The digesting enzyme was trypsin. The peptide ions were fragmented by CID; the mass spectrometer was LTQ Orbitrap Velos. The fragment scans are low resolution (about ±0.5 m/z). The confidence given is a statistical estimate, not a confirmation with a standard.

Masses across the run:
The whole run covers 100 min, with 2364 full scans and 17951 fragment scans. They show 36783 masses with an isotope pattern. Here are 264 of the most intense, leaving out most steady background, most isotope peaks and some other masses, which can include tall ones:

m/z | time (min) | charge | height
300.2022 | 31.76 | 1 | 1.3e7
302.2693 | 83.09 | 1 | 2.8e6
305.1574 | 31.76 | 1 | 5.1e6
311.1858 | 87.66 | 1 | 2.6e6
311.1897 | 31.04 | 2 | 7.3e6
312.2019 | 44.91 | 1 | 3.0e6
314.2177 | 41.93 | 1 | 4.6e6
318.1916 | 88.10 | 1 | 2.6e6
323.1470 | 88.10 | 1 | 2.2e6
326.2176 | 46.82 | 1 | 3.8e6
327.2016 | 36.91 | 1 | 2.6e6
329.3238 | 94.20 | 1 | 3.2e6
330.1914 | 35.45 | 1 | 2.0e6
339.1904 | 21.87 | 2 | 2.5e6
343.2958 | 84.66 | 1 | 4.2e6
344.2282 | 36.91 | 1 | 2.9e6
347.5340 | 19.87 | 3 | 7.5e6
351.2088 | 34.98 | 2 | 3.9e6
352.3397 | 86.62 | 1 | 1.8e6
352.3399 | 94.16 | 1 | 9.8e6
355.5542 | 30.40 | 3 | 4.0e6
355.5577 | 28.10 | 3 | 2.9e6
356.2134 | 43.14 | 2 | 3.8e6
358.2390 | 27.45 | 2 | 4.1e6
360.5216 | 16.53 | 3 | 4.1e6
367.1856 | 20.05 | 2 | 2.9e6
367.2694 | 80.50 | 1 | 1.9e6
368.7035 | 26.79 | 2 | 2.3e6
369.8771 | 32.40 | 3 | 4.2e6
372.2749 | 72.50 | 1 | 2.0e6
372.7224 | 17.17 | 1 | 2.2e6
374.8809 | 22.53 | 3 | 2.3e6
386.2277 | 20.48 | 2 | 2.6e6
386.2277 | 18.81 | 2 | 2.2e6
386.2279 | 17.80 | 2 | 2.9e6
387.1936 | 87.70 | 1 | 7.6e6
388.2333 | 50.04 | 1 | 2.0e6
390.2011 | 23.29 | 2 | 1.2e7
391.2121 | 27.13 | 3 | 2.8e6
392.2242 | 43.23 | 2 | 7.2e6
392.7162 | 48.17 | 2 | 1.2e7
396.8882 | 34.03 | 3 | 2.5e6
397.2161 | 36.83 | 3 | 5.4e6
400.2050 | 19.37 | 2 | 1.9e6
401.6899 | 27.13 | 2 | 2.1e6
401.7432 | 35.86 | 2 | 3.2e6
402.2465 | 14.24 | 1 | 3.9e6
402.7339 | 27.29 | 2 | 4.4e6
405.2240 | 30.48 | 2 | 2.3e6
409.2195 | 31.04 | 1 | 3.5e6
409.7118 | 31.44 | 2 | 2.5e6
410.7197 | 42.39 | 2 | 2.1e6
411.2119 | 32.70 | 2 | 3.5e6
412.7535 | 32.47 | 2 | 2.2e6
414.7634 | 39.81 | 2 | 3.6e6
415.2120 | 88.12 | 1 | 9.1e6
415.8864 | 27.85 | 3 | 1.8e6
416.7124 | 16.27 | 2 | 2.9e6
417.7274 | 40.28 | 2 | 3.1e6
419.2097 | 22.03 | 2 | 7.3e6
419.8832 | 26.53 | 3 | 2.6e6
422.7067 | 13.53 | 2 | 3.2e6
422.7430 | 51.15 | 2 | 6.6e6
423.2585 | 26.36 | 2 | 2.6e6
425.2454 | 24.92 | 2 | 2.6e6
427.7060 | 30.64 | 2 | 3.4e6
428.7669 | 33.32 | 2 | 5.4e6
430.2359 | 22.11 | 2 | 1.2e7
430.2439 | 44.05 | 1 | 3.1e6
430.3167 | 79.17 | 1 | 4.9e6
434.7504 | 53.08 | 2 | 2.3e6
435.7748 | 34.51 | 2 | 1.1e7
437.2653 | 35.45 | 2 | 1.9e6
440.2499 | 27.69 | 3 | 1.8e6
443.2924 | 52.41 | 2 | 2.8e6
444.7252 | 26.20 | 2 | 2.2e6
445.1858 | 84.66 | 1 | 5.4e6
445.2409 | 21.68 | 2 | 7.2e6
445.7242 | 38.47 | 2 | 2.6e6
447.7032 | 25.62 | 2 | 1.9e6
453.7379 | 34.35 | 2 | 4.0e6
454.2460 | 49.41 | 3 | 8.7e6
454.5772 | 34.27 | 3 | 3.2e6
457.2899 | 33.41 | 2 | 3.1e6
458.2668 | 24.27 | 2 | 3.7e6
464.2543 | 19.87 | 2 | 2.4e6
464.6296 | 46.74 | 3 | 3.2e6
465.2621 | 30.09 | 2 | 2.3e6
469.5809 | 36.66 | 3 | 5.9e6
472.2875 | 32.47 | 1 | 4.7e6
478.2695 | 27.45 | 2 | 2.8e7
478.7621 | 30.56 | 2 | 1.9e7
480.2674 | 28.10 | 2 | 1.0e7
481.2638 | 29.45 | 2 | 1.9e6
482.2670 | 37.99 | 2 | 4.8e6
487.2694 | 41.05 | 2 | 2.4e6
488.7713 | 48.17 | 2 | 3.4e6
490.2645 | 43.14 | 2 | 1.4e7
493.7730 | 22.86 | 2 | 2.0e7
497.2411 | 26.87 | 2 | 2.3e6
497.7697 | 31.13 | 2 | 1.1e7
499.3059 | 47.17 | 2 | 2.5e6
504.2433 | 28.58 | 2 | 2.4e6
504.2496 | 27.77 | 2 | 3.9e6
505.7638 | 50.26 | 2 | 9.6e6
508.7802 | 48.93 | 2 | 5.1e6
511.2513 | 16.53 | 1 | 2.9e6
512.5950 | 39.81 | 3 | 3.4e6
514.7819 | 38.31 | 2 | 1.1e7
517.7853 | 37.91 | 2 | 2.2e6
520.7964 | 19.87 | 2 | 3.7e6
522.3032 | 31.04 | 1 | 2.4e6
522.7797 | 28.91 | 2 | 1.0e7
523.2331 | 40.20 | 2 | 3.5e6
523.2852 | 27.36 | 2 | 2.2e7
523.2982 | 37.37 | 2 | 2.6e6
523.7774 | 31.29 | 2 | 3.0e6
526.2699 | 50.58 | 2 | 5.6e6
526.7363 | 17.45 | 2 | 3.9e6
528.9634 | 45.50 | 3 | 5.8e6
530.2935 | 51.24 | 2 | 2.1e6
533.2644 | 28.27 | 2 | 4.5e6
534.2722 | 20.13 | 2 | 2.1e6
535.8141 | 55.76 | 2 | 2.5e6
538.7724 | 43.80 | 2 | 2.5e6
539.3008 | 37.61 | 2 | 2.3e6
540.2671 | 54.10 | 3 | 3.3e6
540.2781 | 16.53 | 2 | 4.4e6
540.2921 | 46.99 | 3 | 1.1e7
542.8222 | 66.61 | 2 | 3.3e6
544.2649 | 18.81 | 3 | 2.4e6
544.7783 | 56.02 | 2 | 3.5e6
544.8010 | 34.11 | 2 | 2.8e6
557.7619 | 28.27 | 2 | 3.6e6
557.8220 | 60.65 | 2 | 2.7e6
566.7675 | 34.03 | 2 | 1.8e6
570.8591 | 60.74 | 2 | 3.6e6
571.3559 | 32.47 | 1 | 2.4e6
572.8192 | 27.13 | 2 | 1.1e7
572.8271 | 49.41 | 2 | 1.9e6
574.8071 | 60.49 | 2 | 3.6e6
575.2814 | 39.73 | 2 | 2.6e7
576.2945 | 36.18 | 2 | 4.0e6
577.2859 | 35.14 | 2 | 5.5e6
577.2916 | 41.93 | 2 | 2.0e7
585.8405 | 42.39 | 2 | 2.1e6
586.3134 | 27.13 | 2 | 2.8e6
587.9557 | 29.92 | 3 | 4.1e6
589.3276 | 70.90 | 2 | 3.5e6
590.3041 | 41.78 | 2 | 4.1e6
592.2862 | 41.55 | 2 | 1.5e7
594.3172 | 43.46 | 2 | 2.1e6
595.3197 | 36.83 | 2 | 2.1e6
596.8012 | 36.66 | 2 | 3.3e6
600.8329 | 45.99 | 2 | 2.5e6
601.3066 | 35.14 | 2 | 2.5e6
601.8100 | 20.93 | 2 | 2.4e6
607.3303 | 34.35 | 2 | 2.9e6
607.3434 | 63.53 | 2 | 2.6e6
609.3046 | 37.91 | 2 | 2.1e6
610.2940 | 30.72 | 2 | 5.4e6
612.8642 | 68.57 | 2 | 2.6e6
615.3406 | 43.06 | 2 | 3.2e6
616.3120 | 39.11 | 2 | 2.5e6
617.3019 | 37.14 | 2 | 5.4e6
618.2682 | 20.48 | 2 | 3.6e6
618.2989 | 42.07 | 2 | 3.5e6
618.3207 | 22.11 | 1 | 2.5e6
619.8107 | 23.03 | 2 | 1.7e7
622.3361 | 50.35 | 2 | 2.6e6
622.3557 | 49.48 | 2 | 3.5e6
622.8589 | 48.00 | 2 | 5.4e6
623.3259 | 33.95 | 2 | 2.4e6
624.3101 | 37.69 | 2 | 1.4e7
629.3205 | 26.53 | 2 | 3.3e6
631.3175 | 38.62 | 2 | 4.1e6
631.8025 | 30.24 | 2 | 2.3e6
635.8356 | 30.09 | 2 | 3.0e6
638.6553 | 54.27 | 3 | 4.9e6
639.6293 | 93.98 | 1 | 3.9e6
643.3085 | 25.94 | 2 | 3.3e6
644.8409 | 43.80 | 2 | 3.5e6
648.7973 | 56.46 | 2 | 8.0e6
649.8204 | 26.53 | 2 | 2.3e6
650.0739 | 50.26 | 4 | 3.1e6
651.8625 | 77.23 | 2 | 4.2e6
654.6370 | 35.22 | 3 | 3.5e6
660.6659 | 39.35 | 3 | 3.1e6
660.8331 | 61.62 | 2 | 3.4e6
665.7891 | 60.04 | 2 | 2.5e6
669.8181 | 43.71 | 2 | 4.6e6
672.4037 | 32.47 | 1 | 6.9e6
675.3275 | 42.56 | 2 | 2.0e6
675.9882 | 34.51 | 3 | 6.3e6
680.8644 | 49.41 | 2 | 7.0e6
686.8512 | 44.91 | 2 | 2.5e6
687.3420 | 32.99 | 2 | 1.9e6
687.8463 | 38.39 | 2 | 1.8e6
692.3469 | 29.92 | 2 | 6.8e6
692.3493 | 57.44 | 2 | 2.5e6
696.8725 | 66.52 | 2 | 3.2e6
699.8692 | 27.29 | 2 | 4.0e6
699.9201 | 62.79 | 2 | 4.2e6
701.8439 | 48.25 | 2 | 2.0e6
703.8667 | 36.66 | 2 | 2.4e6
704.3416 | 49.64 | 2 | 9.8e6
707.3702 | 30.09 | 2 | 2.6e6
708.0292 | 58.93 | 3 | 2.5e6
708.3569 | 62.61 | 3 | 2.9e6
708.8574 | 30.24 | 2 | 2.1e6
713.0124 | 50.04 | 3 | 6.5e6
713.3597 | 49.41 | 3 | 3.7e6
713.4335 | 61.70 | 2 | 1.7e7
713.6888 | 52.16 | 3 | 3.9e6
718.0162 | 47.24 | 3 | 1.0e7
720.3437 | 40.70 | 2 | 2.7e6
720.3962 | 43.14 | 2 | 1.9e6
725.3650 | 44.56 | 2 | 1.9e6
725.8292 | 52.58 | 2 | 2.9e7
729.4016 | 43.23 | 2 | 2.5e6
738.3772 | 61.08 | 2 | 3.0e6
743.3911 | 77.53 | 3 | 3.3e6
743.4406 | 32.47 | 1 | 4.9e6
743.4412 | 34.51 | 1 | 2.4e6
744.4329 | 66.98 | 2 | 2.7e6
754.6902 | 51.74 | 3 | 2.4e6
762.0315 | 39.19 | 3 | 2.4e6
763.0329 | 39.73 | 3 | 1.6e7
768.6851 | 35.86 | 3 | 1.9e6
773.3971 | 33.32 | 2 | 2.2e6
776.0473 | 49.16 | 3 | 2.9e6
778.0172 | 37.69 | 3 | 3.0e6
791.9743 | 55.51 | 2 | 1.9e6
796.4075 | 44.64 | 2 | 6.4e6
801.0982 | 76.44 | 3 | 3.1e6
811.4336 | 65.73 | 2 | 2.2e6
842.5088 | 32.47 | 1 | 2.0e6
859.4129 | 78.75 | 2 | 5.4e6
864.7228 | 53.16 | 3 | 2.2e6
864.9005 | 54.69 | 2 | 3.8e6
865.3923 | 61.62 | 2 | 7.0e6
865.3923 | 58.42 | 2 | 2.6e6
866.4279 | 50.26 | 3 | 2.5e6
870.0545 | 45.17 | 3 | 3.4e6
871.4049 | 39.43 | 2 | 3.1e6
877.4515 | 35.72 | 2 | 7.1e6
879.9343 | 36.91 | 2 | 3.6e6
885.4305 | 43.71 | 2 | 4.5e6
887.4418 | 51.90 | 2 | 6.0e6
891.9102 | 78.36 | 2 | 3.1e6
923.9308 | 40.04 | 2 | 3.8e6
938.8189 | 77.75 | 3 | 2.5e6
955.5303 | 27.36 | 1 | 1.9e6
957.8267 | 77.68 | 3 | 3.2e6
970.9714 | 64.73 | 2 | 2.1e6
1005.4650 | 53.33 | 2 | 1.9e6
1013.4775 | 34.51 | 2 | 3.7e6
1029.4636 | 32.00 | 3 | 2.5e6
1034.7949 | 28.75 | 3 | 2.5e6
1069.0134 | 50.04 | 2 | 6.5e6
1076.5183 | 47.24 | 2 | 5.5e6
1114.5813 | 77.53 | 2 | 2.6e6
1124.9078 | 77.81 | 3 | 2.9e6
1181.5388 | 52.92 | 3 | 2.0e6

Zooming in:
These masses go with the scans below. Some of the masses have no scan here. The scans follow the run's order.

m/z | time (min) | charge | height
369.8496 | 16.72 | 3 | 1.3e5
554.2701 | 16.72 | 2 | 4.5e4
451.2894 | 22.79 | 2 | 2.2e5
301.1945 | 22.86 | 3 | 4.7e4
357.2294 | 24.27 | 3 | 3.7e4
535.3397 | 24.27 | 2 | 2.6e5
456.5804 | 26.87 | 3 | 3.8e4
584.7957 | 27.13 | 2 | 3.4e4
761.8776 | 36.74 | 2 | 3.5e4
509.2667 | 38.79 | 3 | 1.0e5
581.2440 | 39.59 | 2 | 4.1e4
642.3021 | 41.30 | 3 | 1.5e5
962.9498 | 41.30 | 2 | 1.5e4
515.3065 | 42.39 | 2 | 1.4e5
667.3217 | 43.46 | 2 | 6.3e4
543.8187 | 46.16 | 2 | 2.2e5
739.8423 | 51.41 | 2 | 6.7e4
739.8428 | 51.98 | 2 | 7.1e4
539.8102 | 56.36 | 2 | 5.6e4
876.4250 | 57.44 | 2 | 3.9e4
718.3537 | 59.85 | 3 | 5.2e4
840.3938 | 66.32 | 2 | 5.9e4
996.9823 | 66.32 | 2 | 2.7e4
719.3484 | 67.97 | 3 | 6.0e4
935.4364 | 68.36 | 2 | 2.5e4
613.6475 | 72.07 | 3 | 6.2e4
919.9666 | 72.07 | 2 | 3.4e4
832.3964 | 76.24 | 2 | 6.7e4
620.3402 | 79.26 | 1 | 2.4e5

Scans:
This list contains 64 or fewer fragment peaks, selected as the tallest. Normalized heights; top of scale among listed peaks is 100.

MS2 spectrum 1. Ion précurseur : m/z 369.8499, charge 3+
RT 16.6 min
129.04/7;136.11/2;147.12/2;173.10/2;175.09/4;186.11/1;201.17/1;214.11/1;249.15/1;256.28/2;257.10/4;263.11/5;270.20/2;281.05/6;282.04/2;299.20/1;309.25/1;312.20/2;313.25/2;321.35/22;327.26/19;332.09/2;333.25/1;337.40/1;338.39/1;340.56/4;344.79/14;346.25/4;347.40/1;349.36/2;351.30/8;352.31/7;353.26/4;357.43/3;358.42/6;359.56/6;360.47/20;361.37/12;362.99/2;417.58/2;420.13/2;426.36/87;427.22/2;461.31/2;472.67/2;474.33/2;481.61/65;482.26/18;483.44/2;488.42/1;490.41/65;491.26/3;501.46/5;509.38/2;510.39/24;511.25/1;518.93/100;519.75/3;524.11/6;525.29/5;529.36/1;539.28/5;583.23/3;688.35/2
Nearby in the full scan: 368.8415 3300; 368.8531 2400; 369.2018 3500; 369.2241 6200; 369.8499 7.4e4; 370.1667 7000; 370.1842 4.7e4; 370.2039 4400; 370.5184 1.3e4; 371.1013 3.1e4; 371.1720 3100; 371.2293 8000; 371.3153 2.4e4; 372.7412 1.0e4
Call: AGQYYVNHR (99%)
Marked peaks:
  518.93 y8^2+
  426.36 y6^2+
  490.41 y7^2+
  510.39 y8-NH3^2+
  327.26 y7^3+
  344.79 y5^2+
  129.04 b2
  263.11 y4^2+
  257.10 b3
  175.09 y1
  583.23 b5

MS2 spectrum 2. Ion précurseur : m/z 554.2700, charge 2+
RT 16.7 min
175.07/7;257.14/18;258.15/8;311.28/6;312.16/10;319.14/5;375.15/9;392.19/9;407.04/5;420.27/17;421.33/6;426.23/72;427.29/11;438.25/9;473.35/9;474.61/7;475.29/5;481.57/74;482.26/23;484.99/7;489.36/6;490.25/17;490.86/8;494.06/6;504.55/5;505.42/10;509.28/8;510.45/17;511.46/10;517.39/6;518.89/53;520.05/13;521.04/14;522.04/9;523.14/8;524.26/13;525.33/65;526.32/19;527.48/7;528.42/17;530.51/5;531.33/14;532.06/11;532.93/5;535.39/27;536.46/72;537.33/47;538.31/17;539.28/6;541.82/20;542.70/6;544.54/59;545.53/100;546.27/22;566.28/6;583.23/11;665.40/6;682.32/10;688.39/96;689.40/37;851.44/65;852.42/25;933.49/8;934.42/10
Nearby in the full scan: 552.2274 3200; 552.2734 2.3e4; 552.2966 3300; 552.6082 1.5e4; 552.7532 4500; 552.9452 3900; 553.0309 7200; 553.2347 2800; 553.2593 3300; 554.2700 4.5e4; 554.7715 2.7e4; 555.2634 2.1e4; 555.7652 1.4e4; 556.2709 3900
The same neutral mass as scan 1, at another charge and at about the same time. Recurring here: that scan's b3, b5, y1, y7^2+ and y8^2+.
Call: AGQYYVNHR (99%)
Marked peaks:
  545.53 precursor-H2O^2+
  688.39 y5
  426.23 y3
  525.33 y4
  851.44 y6
  518.89 y8^2+
  689.40 y5 13C
  852.42 y6 13C
  526.32 y4 13C
  257.14 b3
  490.25 y7^2+
  420.27 b4
  427.29 y3 13C
  583.23 b5
  312.16 y2
  682.32 b6
  392.19 a4
  933.49 b8
  175.07 y1
  566.28 b5-NH3
  421.33 b4 13C
  665.40 b6-NH3

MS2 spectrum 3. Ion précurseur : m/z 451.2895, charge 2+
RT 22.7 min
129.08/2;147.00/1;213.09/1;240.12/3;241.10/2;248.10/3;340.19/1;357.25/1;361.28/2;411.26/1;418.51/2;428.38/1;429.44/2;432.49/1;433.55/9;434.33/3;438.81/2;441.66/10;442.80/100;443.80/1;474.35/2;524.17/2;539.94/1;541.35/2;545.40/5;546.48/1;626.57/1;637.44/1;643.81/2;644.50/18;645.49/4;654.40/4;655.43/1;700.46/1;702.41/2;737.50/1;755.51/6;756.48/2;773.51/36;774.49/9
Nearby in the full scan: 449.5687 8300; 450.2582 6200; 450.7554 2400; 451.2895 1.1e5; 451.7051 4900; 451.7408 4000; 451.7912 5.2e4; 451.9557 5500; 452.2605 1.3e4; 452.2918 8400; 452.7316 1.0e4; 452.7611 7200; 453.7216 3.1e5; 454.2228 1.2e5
Call: KEVALLTK (99%)
Marked peaks:
  773.51 y7
  644.50 y6
  774.49 y7 13C
  545.40 y5
  654.40 b6
  645.49 y6 13C
  248.10 y2
  240.12 b2-H2O
  361.28 y3
  546.48 y5 13C
  655.43 b6 13C

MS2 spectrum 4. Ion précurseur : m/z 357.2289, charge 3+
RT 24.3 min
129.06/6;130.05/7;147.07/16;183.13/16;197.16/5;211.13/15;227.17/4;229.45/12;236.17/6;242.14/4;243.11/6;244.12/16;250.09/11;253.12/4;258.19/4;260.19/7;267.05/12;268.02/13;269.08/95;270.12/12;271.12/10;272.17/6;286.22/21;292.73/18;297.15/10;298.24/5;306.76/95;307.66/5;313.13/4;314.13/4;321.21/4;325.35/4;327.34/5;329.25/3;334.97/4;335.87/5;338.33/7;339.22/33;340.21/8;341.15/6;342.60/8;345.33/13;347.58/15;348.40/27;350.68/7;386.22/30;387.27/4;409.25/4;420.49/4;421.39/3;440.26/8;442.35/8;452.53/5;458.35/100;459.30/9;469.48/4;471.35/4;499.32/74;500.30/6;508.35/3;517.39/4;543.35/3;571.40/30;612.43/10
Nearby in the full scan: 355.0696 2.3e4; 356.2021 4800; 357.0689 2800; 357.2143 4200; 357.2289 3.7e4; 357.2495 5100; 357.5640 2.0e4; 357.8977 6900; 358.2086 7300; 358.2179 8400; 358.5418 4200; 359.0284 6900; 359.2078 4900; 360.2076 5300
Call: RTQIIITPK (99%)
Marked peaks:
  458.35 y4
  306.76 b5^2+
  499.32 b4
  386.22 b3
  571.40 y5
  286.22 y5^2+
  147.07 y1
  244.12 y2
  345.33 y3
  250.09 b4^2+
  612.43 b5
  459.30 y4 13C
  440.26 y4-H2O
  500.30 b4 13C
  387.27 b3 13C
  227.17 y2-NH3
  258.19 b2

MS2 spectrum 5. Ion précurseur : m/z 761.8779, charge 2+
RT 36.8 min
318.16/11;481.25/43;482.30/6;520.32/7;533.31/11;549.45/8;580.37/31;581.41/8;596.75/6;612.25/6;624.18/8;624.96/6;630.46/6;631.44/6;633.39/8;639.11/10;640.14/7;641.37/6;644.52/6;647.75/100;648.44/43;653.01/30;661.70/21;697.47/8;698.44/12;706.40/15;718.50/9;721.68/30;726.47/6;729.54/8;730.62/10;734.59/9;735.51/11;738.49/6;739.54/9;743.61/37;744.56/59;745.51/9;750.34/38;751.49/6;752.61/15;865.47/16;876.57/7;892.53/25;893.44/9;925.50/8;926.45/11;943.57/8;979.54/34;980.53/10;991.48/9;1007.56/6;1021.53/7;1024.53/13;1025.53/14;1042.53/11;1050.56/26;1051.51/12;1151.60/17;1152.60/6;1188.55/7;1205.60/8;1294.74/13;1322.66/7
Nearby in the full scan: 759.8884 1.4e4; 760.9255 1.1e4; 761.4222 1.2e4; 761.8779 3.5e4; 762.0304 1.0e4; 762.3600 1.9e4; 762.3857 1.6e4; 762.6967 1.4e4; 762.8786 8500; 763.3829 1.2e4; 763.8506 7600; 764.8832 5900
Call: SLGNTANDGIVYGNK (99%)
Marked peaks:
  481.25 y4
  750.34 y7
  979.54 y9
  580.37 y5
  653.01 y13-H2O^2+
  1050.56 y10
  1151.60 y11
  865.47 y8
  1025.53 b11-NH3
  1024.53 b11-H2O
  1051.51 y10 13C
  1042.53 b11
  318.16 y3
  926.45 b10-NH3
  980.53 y9 13C
  718.50 y14^2+
  925.50 b10-H2O
  943.57 b10
  581.41 y5 13C
  633.39 y12^2+
  1205.60 b12
  1322.66 y13
  1188.55 b12-NH3
  1152.60 y11 13C
  751.49 y7 13C
  482.30 y4 13C

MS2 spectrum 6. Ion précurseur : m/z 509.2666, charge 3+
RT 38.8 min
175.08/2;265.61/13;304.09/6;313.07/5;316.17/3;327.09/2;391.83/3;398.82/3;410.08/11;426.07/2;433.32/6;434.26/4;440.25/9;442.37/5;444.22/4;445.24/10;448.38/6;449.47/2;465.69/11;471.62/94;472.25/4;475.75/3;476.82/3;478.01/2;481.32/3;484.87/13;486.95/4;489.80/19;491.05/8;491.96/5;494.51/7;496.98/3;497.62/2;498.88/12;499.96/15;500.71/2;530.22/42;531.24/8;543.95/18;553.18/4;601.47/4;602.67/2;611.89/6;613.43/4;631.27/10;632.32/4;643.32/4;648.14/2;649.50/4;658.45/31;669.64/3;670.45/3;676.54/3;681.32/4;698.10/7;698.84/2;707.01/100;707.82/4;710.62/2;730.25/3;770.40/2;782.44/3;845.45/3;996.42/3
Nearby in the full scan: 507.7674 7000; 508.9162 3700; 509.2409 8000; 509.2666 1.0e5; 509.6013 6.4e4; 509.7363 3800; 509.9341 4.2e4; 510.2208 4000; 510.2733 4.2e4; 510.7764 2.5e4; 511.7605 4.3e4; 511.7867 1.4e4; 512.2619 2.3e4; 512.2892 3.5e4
Call: IPNDLKDVTPEER (99%)
Marked peaks:
  707.01 y12^2+
  471.62 y12^3+
  530.22 y4
  658.45 y11^2+
  489.80 b9-H2O^2+
  543.95 y9^2+
  265.61 y4^2+
  498.88 b9^2+
  465.69 y12-H2O^3+
  631.27 y5
  440.25 b4
  531.24 y4 13C
  304.09 y2
  448.38 b8^2+
  611.89 b11^2+
  632.32 y5 13C
  681.32 b6
  553.18 b5
  601.47 y10^2+
  845.45 y7
  316.17 y5^2+
  996.42 b9
  398.82 b7^2+
  730.25 y6
  175.08 y1

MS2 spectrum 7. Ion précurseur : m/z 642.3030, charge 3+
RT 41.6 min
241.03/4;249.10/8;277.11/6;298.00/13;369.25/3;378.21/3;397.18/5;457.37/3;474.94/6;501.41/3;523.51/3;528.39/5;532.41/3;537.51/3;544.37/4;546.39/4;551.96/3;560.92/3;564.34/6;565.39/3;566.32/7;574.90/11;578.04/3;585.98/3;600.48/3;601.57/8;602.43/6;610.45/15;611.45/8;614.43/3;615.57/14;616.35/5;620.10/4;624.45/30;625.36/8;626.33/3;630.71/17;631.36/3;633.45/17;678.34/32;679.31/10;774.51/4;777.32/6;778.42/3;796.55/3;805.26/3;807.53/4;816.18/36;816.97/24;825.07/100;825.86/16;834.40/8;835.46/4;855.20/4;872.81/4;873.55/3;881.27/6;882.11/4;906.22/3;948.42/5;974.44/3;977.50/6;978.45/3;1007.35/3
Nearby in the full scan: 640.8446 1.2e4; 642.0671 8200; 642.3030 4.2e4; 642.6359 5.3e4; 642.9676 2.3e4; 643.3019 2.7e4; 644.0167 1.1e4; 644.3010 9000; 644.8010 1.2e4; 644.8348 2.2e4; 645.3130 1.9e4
Call: YLGGSHGSFANGVNWSSGK (99%)
Marked peaks:
  825.07 y17^2+
  678.34 y6
  624.45 b13^2+
  615.57 b13-H2O^2+ or b6
  574.90 b12^2+ or y11-H2O^2+
  679.31 y6 13C
  834.40 y8
  564.34 y5
  277.11 b2
  777.32 y7
  977.50 b10
  948.42 y9
  835.46 y8 13C
  378.21 y4
  796.55 y16^2+
  978.45 b10 13C
  778.42 y7 13C

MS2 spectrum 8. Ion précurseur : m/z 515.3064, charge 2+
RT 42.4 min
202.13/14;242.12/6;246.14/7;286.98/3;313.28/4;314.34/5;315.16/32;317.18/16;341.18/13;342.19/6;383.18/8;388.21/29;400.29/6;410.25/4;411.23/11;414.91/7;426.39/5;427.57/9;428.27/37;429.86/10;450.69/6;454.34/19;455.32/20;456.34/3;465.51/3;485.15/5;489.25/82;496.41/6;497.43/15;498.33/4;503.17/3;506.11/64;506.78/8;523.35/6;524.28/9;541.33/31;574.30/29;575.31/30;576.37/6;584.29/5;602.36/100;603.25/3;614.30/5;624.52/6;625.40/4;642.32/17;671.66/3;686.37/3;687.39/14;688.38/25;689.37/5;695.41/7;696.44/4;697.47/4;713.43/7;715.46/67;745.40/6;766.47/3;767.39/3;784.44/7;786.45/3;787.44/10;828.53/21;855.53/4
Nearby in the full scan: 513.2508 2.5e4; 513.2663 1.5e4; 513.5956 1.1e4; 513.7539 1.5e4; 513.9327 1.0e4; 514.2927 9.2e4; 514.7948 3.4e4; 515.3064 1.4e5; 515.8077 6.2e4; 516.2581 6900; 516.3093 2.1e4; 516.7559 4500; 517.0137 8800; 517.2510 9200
Call: SNLLLTAAAR (99%)
Marked peaks:
  602.36 y6
  489.25 y5
  715.46 y7
  506.11 precursor-H2O^2+
  428.27 b4
  315.16 b3
  541.33 b5
  388.21 y4
  828.53 y8
  642.32 b6
  317.18 y3
  202.13 b2
  411.23 b4-NH3
  524.28 b5-NH3
  784.44 b8
  246.14 y2
  695.41 b7-H2O
  713.43 b7
  400.29 a4
  523.35 b5-H2O
  584.29 y6-H2O
  697.47 y7-H2O
  855.53 b9
  410.25 b4-H2O
  603.25 y6 13C
  766.47 b8-H2O

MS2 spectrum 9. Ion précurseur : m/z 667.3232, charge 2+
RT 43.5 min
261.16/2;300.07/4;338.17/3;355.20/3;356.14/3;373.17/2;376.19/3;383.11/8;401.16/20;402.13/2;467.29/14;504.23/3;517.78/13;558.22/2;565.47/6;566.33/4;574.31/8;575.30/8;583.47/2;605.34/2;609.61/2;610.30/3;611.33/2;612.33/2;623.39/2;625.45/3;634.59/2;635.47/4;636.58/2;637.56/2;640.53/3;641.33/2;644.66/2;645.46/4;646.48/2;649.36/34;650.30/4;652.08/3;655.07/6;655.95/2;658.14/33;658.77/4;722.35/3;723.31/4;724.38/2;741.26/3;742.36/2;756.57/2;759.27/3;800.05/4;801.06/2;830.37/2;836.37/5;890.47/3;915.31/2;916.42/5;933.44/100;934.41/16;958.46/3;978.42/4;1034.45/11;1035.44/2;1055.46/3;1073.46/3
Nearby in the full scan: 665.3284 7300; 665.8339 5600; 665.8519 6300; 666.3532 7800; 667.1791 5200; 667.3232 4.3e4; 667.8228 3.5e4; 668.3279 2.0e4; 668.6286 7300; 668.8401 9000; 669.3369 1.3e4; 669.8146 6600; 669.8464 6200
Call: ADLTPNFAQDNK (99%)
Marked peaks:
  933.44 y8
  658.14 precursor-H2O^2+
  401.16 b4
  934.41 y8 13C
  467.29 y8^2+
  517.78 y9^2+
  1034.45 y9
  383.11 b4-H2O
  574.31 y10^2+
  836.37 y7
  916.42 y8-NH3
  300.07 b3
  759.27 b7
  958.46 b9
  741.26 b7-H2O
  722.35 y6
  376.19 y3
  1055.46 b10-H2O
  504.23 y4
  1073.46 b10
  402.13 b4 13C
  261.16 y2
  373.17 a4
  915.31 y8-H2O
  1035.44 y9 13C
  830.37 b8

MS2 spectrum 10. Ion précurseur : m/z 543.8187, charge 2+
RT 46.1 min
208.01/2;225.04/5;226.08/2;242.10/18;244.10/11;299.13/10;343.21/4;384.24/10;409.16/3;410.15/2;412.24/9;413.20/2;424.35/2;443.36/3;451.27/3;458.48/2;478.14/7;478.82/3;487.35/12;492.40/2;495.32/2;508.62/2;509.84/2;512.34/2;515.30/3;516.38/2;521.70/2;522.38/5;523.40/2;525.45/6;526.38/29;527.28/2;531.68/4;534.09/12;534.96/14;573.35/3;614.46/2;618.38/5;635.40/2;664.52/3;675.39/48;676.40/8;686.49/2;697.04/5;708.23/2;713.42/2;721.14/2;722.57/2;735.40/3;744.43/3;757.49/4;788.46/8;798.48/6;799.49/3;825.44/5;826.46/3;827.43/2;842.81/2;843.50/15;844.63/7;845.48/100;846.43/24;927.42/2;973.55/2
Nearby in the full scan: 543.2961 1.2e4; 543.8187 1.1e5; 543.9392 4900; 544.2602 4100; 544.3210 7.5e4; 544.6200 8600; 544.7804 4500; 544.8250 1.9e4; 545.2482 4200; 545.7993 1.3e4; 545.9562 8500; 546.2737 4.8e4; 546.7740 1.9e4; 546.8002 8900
Call: IQGIGAGFVPK (98%)
Marked peaks:
  845.48 y9
  675.39 y7
  846.43 y9 13C
  242.10 b2
  843.50 b9
  534.96 precursor-H2O^2+
  487.35 y10^2+
  244.10 y2
  384.24 a4
  299.13 b3
  412.24 b4
  676.40 y7 13C
  788.46 y8
  844.63 b9 13C
  618.38 y6
  225.04 b2-NH3
  825.44 b9-H2O
  522.38 b6-H2O
  343.21 y3
  451.27 b5-H2O
  744.43 b8
  973.55 y10
  512.34 a6
  413.20 b4 13C

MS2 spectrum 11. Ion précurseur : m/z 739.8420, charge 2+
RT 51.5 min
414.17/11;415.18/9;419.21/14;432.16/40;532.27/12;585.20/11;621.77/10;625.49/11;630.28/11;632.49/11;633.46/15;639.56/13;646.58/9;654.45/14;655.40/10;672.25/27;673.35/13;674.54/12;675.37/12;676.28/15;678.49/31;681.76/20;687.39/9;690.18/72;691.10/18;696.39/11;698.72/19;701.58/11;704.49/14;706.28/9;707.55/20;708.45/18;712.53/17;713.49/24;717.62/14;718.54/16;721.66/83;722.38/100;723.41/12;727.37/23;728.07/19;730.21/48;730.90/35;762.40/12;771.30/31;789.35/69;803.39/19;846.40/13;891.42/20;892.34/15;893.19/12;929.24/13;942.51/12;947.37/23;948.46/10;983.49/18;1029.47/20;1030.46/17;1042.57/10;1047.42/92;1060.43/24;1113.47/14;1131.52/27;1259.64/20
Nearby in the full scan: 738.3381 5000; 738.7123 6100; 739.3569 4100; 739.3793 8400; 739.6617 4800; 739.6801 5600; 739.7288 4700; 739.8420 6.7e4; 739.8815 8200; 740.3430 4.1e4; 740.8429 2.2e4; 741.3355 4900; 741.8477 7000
Call: TNDTPM(+15.99)IGTLAGANS (98%)
Marked peaks:
  1047.42 y11
  690.18 y8
  789.35 b7
  432.16 b4
  730.90 precursor-H2O^2+
  771.30 b7-H2O
  672.25 y8-H2O
  1131.52 b11
  1060.43 b10
  947.37 b9
  1029.47 y11-H2O
  1259.64 b13
  803.39 y9
  691.10 y8 13C
  676.28 b6
  1113.47 b11-H2O
  419.21 y5
  673.35 y8-H2O 13C
  846.40 b8
  532.27 y6
  414.17 b4-H2O
  948.46 b9 13C

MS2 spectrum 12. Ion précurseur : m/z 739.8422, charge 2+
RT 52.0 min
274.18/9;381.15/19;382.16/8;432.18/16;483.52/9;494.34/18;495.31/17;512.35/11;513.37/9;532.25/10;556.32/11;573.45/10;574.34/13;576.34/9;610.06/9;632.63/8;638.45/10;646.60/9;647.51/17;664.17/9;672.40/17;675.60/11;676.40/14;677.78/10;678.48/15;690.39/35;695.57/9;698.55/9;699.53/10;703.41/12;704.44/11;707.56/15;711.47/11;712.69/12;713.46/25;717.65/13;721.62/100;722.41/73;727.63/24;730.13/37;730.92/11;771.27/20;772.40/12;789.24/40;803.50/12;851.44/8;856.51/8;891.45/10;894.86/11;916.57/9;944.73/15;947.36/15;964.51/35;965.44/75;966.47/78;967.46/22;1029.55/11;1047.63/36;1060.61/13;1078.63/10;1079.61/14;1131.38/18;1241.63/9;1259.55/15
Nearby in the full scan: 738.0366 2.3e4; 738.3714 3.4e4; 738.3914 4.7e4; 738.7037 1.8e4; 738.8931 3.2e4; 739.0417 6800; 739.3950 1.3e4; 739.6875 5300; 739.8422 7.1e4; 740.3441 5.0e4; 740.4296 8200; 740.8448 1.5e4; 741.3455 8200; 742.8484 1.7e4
The same precursor as scan 11. The peaks in common include scan 11's b9, b10, b11, b13, y6, y8, y9 and y11.
Call: TNDTPM(+15.99)IGTLAGANS (98%)
Marked peaks:
  789.24 b7
  1047.63 y11
  690.39 y8
  771.27 b7-H2O
  1131.38 b11
  432.18 b4
  947.36 b9
  1259.55 b13
  676.40 b6
  1060.61 b10
  772.40 b7-H2O 13C
  803.50 y9
  532.25 y6
  1241.63 b13-H2O

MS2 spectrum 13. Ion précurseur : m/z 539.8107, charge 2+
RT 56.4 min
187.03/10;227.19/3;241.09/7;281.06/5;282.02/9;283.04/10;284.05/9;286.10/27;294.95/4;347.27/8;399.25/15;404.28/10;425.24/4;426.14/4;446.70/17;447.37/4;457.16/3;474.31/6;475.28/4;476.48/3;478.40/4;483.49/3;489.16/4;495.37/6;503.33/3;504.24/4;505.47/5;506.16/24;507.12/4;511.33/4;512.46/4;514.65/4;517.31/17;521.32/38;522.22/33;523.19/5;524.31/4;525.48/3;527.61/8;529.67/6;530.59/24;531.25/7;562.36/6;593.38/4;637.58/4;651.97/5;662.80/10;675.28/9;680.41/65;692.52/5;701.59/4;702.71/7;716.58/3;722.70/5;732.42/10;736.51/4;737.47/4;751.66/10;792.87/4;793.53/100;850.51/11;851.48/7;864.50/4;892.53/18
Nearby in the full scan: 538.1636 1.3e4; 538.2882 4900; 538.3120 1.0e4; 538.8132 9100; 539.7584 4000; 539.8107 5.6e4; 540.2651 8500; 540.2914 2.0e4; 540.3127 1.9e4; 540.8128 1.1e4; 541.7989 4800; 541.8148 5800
Call: DAVIYIGSIK (99%)
Marked peaks:
  793.53 y7
  680.41 y6
  286.10 b3
  892.53 y8
  446.70 y8^2+
  517.31 y5
  399.25 b4
  187.03 b2
  732.42 b7
  404.28 y4
  675.28 b6
  347.27 y3
  562.36 b5

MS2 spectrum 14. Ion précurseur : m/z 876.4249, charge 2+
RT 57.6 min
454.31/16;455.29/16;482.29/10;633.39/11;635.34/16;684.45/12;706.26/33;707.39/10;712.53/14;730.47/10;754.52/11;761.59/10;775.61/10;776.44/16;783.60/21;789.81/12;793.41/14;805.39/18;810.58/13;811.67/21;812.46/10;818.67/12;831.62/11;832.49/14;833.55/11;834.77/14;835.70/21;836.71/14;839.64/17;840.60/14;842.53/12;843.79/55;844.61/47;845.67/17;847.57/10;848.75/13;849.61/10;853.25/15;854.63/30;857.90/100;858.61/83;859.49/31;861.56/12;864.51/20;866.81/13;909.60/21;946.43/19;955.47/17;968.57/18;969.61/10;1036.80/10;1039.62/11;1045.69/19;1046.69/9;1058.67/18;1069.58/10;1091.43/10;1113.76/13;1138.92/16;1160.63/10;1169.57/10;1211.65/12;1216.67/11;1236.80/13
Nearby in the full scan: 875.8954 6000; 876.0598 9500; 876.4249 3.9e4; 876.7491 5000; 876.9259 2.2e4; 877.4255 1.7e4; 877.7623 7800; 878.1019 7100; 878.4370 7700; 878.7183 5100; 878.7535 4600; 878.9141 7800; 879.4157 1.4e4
Call: VAAVLEEAYVATDDER via the M+1 peak (45%)
Marked peaks:
  706.26 y6
  783.60 b8
  946.43 b9
  1045.69 b10
  805.39 y7
  968.57 y8
  454.31 b5
  635.34 y5
  712.53 b7
  684.45 a7
  1039.62 y9
  969.61 y8 13C
  707.39 y6 13C
  1046.69 b10 13C

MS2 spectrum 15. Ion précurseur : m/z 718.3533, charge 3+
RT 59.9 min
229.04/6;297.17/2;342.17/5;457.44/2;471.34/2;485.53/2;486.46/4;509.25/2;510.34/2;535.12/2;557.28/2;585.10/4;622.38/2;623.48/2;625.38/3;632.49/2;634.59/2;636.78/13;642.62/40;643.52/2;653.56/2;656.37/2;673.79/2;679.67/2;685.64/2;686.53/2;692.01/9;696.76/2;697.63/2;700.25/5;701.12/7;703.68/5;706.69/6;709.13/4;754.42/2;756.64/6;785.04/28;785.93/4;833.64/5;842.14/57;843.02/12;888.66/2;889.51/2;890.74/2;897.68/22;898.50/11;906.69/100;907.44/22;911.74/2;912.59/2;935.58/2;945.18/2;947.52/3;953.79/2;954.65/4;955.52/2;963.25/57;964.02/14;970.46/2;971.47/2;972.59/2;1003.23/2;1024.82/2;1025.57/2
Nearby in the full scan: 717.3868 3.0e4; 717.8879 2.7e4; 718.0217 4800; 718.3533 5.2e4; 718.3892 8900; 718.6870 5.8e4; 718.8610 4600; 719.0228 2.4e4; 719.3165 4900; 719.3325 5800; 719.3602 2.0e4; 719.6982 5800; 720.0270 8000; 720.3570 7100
Call: DLIENGEDVVVADNLSTGHR (99%)
Marked peaks:
  906.69 y17^2+
  842.14 y16^2+
  963.25 y18^2+
  642.62 y18^3+
  785.04 y15^2+
  897.68 y17-H2O^2+ or y17-NH3^2+
  636.78 y18-NH3^3+ or y18-H2O^3+
  692.01 y13^2+
  756.64 y14^2+
  229.04 b2
  342.17 b3
  970.46 y9

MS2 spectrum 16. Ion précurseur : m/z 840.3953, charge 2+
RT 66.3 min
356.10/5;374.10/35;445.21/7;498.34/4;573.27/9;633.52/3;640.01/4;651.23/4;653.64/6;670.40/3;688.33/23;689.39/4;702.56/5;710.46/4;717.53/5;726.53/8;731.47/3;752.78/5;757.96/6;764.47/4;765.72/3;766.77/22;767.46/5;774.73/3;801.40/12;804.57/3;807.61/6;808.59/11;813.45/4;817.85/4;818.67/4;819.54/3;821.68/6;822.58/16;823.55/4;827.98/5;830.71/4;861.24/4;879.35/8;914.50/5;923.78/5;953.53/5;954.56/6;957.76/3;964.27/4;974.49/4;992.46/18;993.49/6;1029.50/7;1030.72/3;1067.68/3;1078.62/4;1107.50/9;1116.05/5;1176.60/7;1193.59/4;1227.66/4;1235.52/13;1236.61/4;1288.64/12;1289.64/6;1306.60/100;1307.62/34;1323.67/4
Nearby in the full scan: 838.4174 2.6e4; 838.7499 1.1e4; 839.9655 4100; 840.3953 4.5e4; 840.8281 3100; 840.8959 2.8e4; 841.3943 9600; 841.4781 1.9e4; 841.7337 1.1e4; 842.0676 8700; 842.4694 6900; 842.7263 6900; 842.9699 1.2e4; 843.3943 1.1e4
Call: LDQFM(+15.99)DLIDKAPEE (99%)
Marked peaks:
  1306.60 b11
  374.10 y3
  1307.62 b11 13C
  688.33 y6
  766.77 b13^2+
  992.46 b8
  1235.52 b10
  1288.64 b11-H2O
  801.40 y7
  573.27 y5
  1107.50 b9
  726.53 y12^2+
  879.35 b7
  1029.50 y9
  1176.60 y10
  445.21 y4
  993.49 b8 13C
  914.50 y8
  356.10 y3-H2O
  1323.67 y11
  689.39 y6 13C
  1236.61 b10 13C
  651.23 b5
  974.49 b8-H2O

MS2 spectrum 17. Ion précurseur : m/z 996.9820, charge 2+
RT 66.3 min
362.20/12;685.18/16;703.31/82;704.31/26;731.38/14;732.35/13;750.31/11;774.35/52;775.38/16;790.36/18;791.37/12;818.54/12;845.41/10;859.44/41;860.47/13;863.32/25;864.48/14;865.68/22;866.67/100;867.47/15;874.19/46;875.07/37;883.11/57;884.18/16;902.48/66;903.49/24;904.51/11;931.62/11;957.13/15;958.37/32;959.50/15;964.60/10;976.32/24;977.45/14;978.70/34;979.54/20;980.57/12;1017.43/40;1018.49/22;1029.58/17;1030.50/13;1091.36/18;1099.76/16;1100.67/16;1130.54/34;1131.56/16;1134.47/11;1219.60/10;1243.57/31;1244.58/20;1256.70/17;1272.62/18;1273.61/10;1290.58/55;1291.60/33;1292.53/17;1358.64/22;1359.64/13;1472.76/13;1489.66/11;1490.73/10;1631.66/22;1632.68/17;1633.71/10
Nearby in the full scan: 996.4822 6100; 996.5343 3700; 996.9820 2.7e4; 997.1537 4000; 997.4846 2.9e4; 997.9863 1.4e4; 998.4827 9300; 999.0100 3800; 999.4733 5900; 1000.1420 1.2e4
Call: LDQFMDLIDKAPEDSQK (99%)
Marked peaks:
  703.31 y6
  902.48 y8
  883.11 y15^2+
  1290.58 b11
  774.35 y7
  1017.43 y9
  1130.54 y10
  1291.60 b11 13C
  958.37 b8-H2O
  1243.57 y11
  704.31 y6 13C
  863.32 b7
  976.32 b8
  903.49 y8 13C
  1631.66 b14
  1358.64 y12
  1018.49 y9 13C
  1244.58 y11 13C
  1091.36 b9
  1272.62 b11-H2O
  1632.68 b14 13C
  1131.56 y10 13C
  775.38 y7 13C
  959.50 b8-H2O 13C
  864.48 b7 13C
  977.45 b8 13C
  1359.64 y12 13C
  362.20 y3
  750.31 b6
  1489.66 y13
  1219.60 b10
  845.41 b7-H2O
  1490.73 y13 13C

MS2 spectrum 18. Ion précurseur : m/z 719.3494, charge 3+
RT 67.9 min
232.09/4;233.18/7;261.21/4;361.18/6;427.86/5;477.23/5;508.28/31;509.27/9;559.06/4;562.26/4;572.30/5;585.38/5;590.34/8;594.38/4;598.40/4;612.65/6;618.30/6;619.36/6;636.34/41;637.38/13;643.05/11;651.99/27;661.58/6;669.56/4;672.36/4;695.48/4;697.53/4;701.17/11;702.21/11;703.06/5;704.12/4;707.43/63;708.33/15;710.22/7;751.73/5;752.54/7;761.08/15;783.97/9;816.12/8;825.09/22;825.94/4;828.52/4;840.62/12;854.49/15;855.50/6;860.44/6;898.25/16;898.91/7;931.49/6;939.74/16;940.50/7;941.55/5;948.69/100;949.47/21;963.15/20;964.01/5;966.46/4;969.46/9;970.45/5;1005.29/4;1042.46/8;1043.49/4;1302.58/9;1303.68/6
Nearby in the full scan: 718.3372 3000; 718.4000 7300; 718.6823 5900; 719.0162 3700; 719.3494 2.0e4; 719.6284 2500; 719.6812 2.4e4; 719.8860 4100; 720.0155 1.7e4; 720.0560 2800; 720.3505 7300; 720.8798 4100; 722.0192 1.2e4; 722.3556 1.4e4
Call: FITDIKPDADADFAQFEGR (99%)
Marked peaks:
  948.69 y17^2+
  707.43 y6
  636.34 y5
  508.28 y4
  651.99 b12^2+
  825.09 b15^2+
  963.15 b17^2+
  898.25 y16^2+ or b16^2+
  854.49 y7
  708.33 y6 13C
  761.08 b14^2+
  637.38 y5 13C
  840.62 y15^2+
  643.05 b12-H2O^2+
  509.27 y4 13C
  969.46 y8
  783.97 y14^2+
  1302.58 b12
  590.34 b5
  816.12 b15-H2O^2+
  233.18 a2
  361.18 y3
  1303.68 b12 13C
  855.50 y7 13C
  619.36 y5-NH3
  618.30 y5-H2O
  585.38 b11-H2O^2+
  970.45 y8 13C
  572.30 b5-H2O
  477.23 b4
  427.86 y7^2+
  261.21 b2
  232.09 y2
  594.38 b11^2+

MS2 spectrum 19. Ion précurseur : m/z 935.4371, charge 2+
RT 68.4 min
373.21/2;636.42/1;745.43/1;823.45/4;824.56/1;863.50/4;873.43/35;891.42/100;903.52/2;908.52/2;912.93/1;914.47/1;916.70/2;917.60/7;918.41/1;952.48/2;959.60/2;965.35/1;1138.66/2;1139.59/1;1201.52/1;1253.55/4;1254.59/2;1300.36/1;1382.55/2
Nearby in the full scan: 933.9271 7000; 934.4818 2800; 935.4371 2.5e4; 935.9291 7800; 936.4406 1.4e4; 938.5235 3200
Call: VESTAEDWEGTLEYIK (90%)
Marked peaks:
  1253.55 y10
  823.45 y7
  952.48 y8
  1382.55 y11
  1254.59 y10 13C
  1138.66 y9
  824.56 y7 13C
  918.41 b8
  1139.59 y9 13C

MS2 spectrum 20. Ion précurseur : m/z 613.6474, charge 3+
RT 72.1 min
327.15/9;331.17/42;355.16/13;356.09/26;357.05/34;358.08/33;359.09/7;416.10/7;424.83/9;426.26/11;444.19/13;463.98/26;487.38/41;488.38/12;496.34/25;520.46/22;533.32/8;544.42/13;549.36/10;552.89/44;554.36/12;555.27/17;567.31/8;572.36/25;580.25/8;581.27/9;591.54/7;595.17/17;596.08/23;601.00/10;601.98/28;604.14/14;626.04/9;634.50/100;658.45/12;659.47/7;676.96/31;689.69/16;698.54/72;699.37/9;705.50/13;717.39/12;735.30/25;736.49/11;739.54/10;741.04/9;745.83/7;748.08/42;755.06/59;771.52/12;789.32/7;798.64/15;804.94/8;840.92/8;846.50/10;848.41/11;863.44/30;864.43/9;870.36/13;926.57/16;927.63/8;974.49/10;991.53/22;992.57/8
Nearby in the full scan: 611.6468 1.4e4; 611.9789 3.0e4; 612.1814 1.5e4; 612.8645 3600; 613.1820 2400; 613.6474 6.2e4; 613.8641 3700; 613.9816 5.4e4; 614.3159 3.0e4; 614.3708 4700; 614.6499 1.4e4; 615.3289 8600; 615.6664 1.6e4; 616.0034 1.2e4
Call: ASSVVQYLQDNFGVSPK (99%)
Marked peaks:
  634.50 y6 or y11^2+
  698.54 y12^2+
  755.06 b14^2+
  552.89 y10^2+
  331.17 y3
  748.08 y13^2+
  487.38 y5
  676.96 b12^2+
  863.44 y8
  735.30 b7
  496.34 y9^2+
  572.36 b6
  991.53 y9
  555.27 b6-NH3
  798.64 b15^2+
  705.50 b13^2+
  444.19 b5
  488.38 y5 13C
  717.39 b7-H2O
  554.36 b6-H2O
  848.41 b8
  426.26 b5-H2O
  736.49 b7 13C
  327.15 b4-H2O
  424.83 b8^2+
  864.43 y8 13C
  840.92 y15^2+
  992.57 y9 13C
  745.83 b14-H2O^2+

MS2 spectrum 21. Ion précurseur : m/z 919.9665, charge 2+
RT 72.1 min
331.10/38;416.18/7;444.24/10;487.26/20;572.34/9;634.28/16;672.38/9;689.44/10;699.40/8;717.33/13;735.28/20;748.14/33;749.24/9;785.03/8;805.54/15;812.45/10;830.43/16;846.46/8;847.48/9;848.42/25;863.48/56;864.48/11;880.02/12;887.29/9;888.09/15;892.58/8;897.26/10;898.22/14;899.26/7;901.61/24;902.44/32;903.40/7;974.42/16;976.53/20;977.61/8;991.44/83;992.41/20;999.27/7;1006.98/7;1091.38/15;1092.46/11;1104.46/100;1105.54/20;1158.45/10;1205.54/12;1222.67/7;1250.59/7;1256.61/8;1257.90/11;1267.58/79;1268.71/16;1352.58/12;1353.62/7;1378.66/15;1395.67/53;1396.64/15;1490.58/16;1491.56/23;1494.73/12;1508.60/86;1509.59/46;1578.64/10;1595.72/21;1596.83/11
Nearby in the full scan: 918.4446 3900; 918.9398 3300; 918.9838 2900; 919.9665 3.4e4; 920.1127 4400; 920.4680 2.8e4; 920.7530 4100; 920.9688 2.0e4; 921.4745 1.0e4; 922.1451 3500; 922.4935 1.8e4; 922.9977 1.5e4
The same neutral mass as scan 20, in a different charge state and at about the same time. Recurring here: scan 20's b6, b7, b8, y3, y5, y8, y9 and y13^2+.
Call: ASSVVQYLQDNFGVSPK (99%)
Marked peaks:
  1104.46 y10
  1508.60 b14
  991.44 y9
  1267.58 y11
  863.48 y8
  1395.67 y12
  1509.59 b14 13C
  331.10 y3
  748.14 y13^2+
  848.42 b8
  1595.72 b15
  735.28 b7
  487.26 y5
  1105.54 y10 13C
  992.41 y9 13C
  976.53 b9
  1490.58 b14-H2O
  1268.71 y11 13C
  634.28 y6
  974.42 y9-NH3
  830.43 b8-H2O
  1378.66 y12-NH3
  1396.64 y12 13C
  1091.38 b10
  717.33 b7-H2O
  1352.58 b12
  1494.73 y13
  1205.54 b11
  1092.46 b10 13C
  864.48 y8 13C
  1596.83 b15 13C
  444.24 b5
  689.44 y12-H2O^2+
  1578.64 b15-NH3
  572.34 b6
  977.61 b9 13C
  846.46 y8-NH3
  1353.62 b12 13C
  1250.59 y11-NH3
  416.18 a5

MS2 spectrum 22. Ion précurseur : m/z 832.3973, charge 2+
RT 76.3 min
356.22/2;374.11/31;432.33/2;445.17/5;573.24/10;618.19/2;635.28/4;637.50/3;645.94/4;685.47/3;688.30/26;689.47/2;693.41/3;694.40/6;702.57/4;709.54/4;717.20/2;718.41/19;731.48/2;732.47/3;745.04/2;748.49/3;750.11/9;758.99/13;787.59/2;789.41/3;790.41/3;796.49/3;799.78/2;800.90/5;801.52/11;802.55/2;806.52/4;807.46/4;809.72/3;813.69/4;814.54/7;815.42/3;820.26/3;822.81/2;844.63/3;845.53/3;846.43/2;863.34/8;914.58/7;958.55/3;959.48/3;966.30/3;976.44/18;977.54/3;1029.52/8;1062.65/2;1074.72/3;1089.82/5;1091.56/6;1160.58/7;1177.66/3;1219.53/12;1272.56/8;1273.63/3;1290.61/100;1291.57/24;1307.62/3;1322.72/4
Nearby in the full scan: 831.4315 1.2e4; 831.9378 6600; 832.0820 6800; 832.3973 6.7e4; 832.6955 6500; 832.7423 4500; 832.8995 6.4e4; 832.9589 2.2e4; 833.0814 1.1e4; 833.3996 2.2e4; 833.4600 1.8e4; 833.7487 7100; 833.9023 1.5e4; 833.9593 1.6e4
Compared with scan 16, this peptide measures about 16.00 Da lighter. The peaks in common include scan 16's y3, y4, y5, y6, y7, y8 and y9. Shifted by that mass: scan 16's b5 to 635.28, b7 to 863.34, b8 to 976.44, b9 to 1091.56, b10 to 1219.53.
Call: LDQFMDLIDKAPEE (99%)
Marked peaks:
  1290.61 b11
  374.11 y3
  688.30 y6
  1291.57 b11 13C
  718.41 y12^2+
  976.44 b8
  758.99 b13^2+
  1219.53 b10
  801.52 y7
  573.24 y5
  750.11 b6 or b13-H2O^2+
  1272.56 b11-H2O
  1029.52 y9
  863.34 b7
  1160.58 y10
  914.58 y8
  1091.56 b9
  445.17 y4
  635.28 b5
  959.48 b8-NH3
  977.54 b8 13C
  1307.62 y11
  802.55 y7 13C
  618.19 b5-NH3
  689.47 y6 13C

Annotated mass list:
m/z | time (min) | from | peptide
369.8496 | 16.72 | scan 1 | AGQYYVNHR
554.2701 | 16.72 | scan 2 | AGQYYVNHR
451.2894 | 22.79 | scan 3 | KEVALLTK
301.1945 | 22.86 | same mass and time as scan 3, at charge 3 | KEVALLTK
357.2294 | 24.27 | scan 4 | RTQIIITPK
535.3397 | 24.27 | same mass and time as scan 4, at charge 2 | RTQIIITPK
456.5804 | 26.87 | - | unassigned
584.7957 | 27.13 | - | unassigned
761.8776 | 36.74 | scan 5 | SLGNTANDGIVYGNK
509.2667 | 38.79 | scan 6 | IPNDLKDVTPEER
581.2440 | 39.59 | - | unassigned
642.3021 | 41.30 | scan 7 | YLGGSHGSFANGVNWSSGK
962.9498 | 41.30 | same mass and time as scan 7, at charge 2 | YLGGSHGSFANGVNWSSGK
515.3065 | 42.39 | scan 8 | SNLLLTAAAR
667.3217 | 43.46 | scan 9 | ADLTPNFAQDNK
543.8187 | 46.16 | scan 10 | IQGIGAGFVPK
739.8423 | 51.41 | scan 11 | TNDTPM(+15.99)IGTLAGANS
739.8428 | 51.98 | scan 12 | TNDTPM(+15.99)IGTLAGANS
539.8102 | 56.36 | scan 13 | DAVIYIGSIK
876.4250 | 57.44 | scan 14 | VAAVLEEAYVATDDER via the M+1 peak (only a guess)
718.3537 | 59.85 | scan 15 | DLIENGEDVVVADNLSTGHR
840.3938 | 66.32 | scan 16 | LDQFM(+15.99)DLIDKAPEE
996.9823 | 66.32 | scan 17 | LDQFMDLIDKAPEDSQK
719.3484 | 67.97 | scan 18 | FITDIKPDADADFAQFEGR
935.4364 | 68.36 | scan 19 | VESTAEDWEGTLEYIK
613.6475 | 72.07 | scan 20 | ASSVVQYLQDNFGVSPK
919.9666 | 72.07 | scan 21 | ASSVVQYLQDNFGVSPK
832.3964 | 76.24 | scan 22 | LDQFMDLIDKAPEE
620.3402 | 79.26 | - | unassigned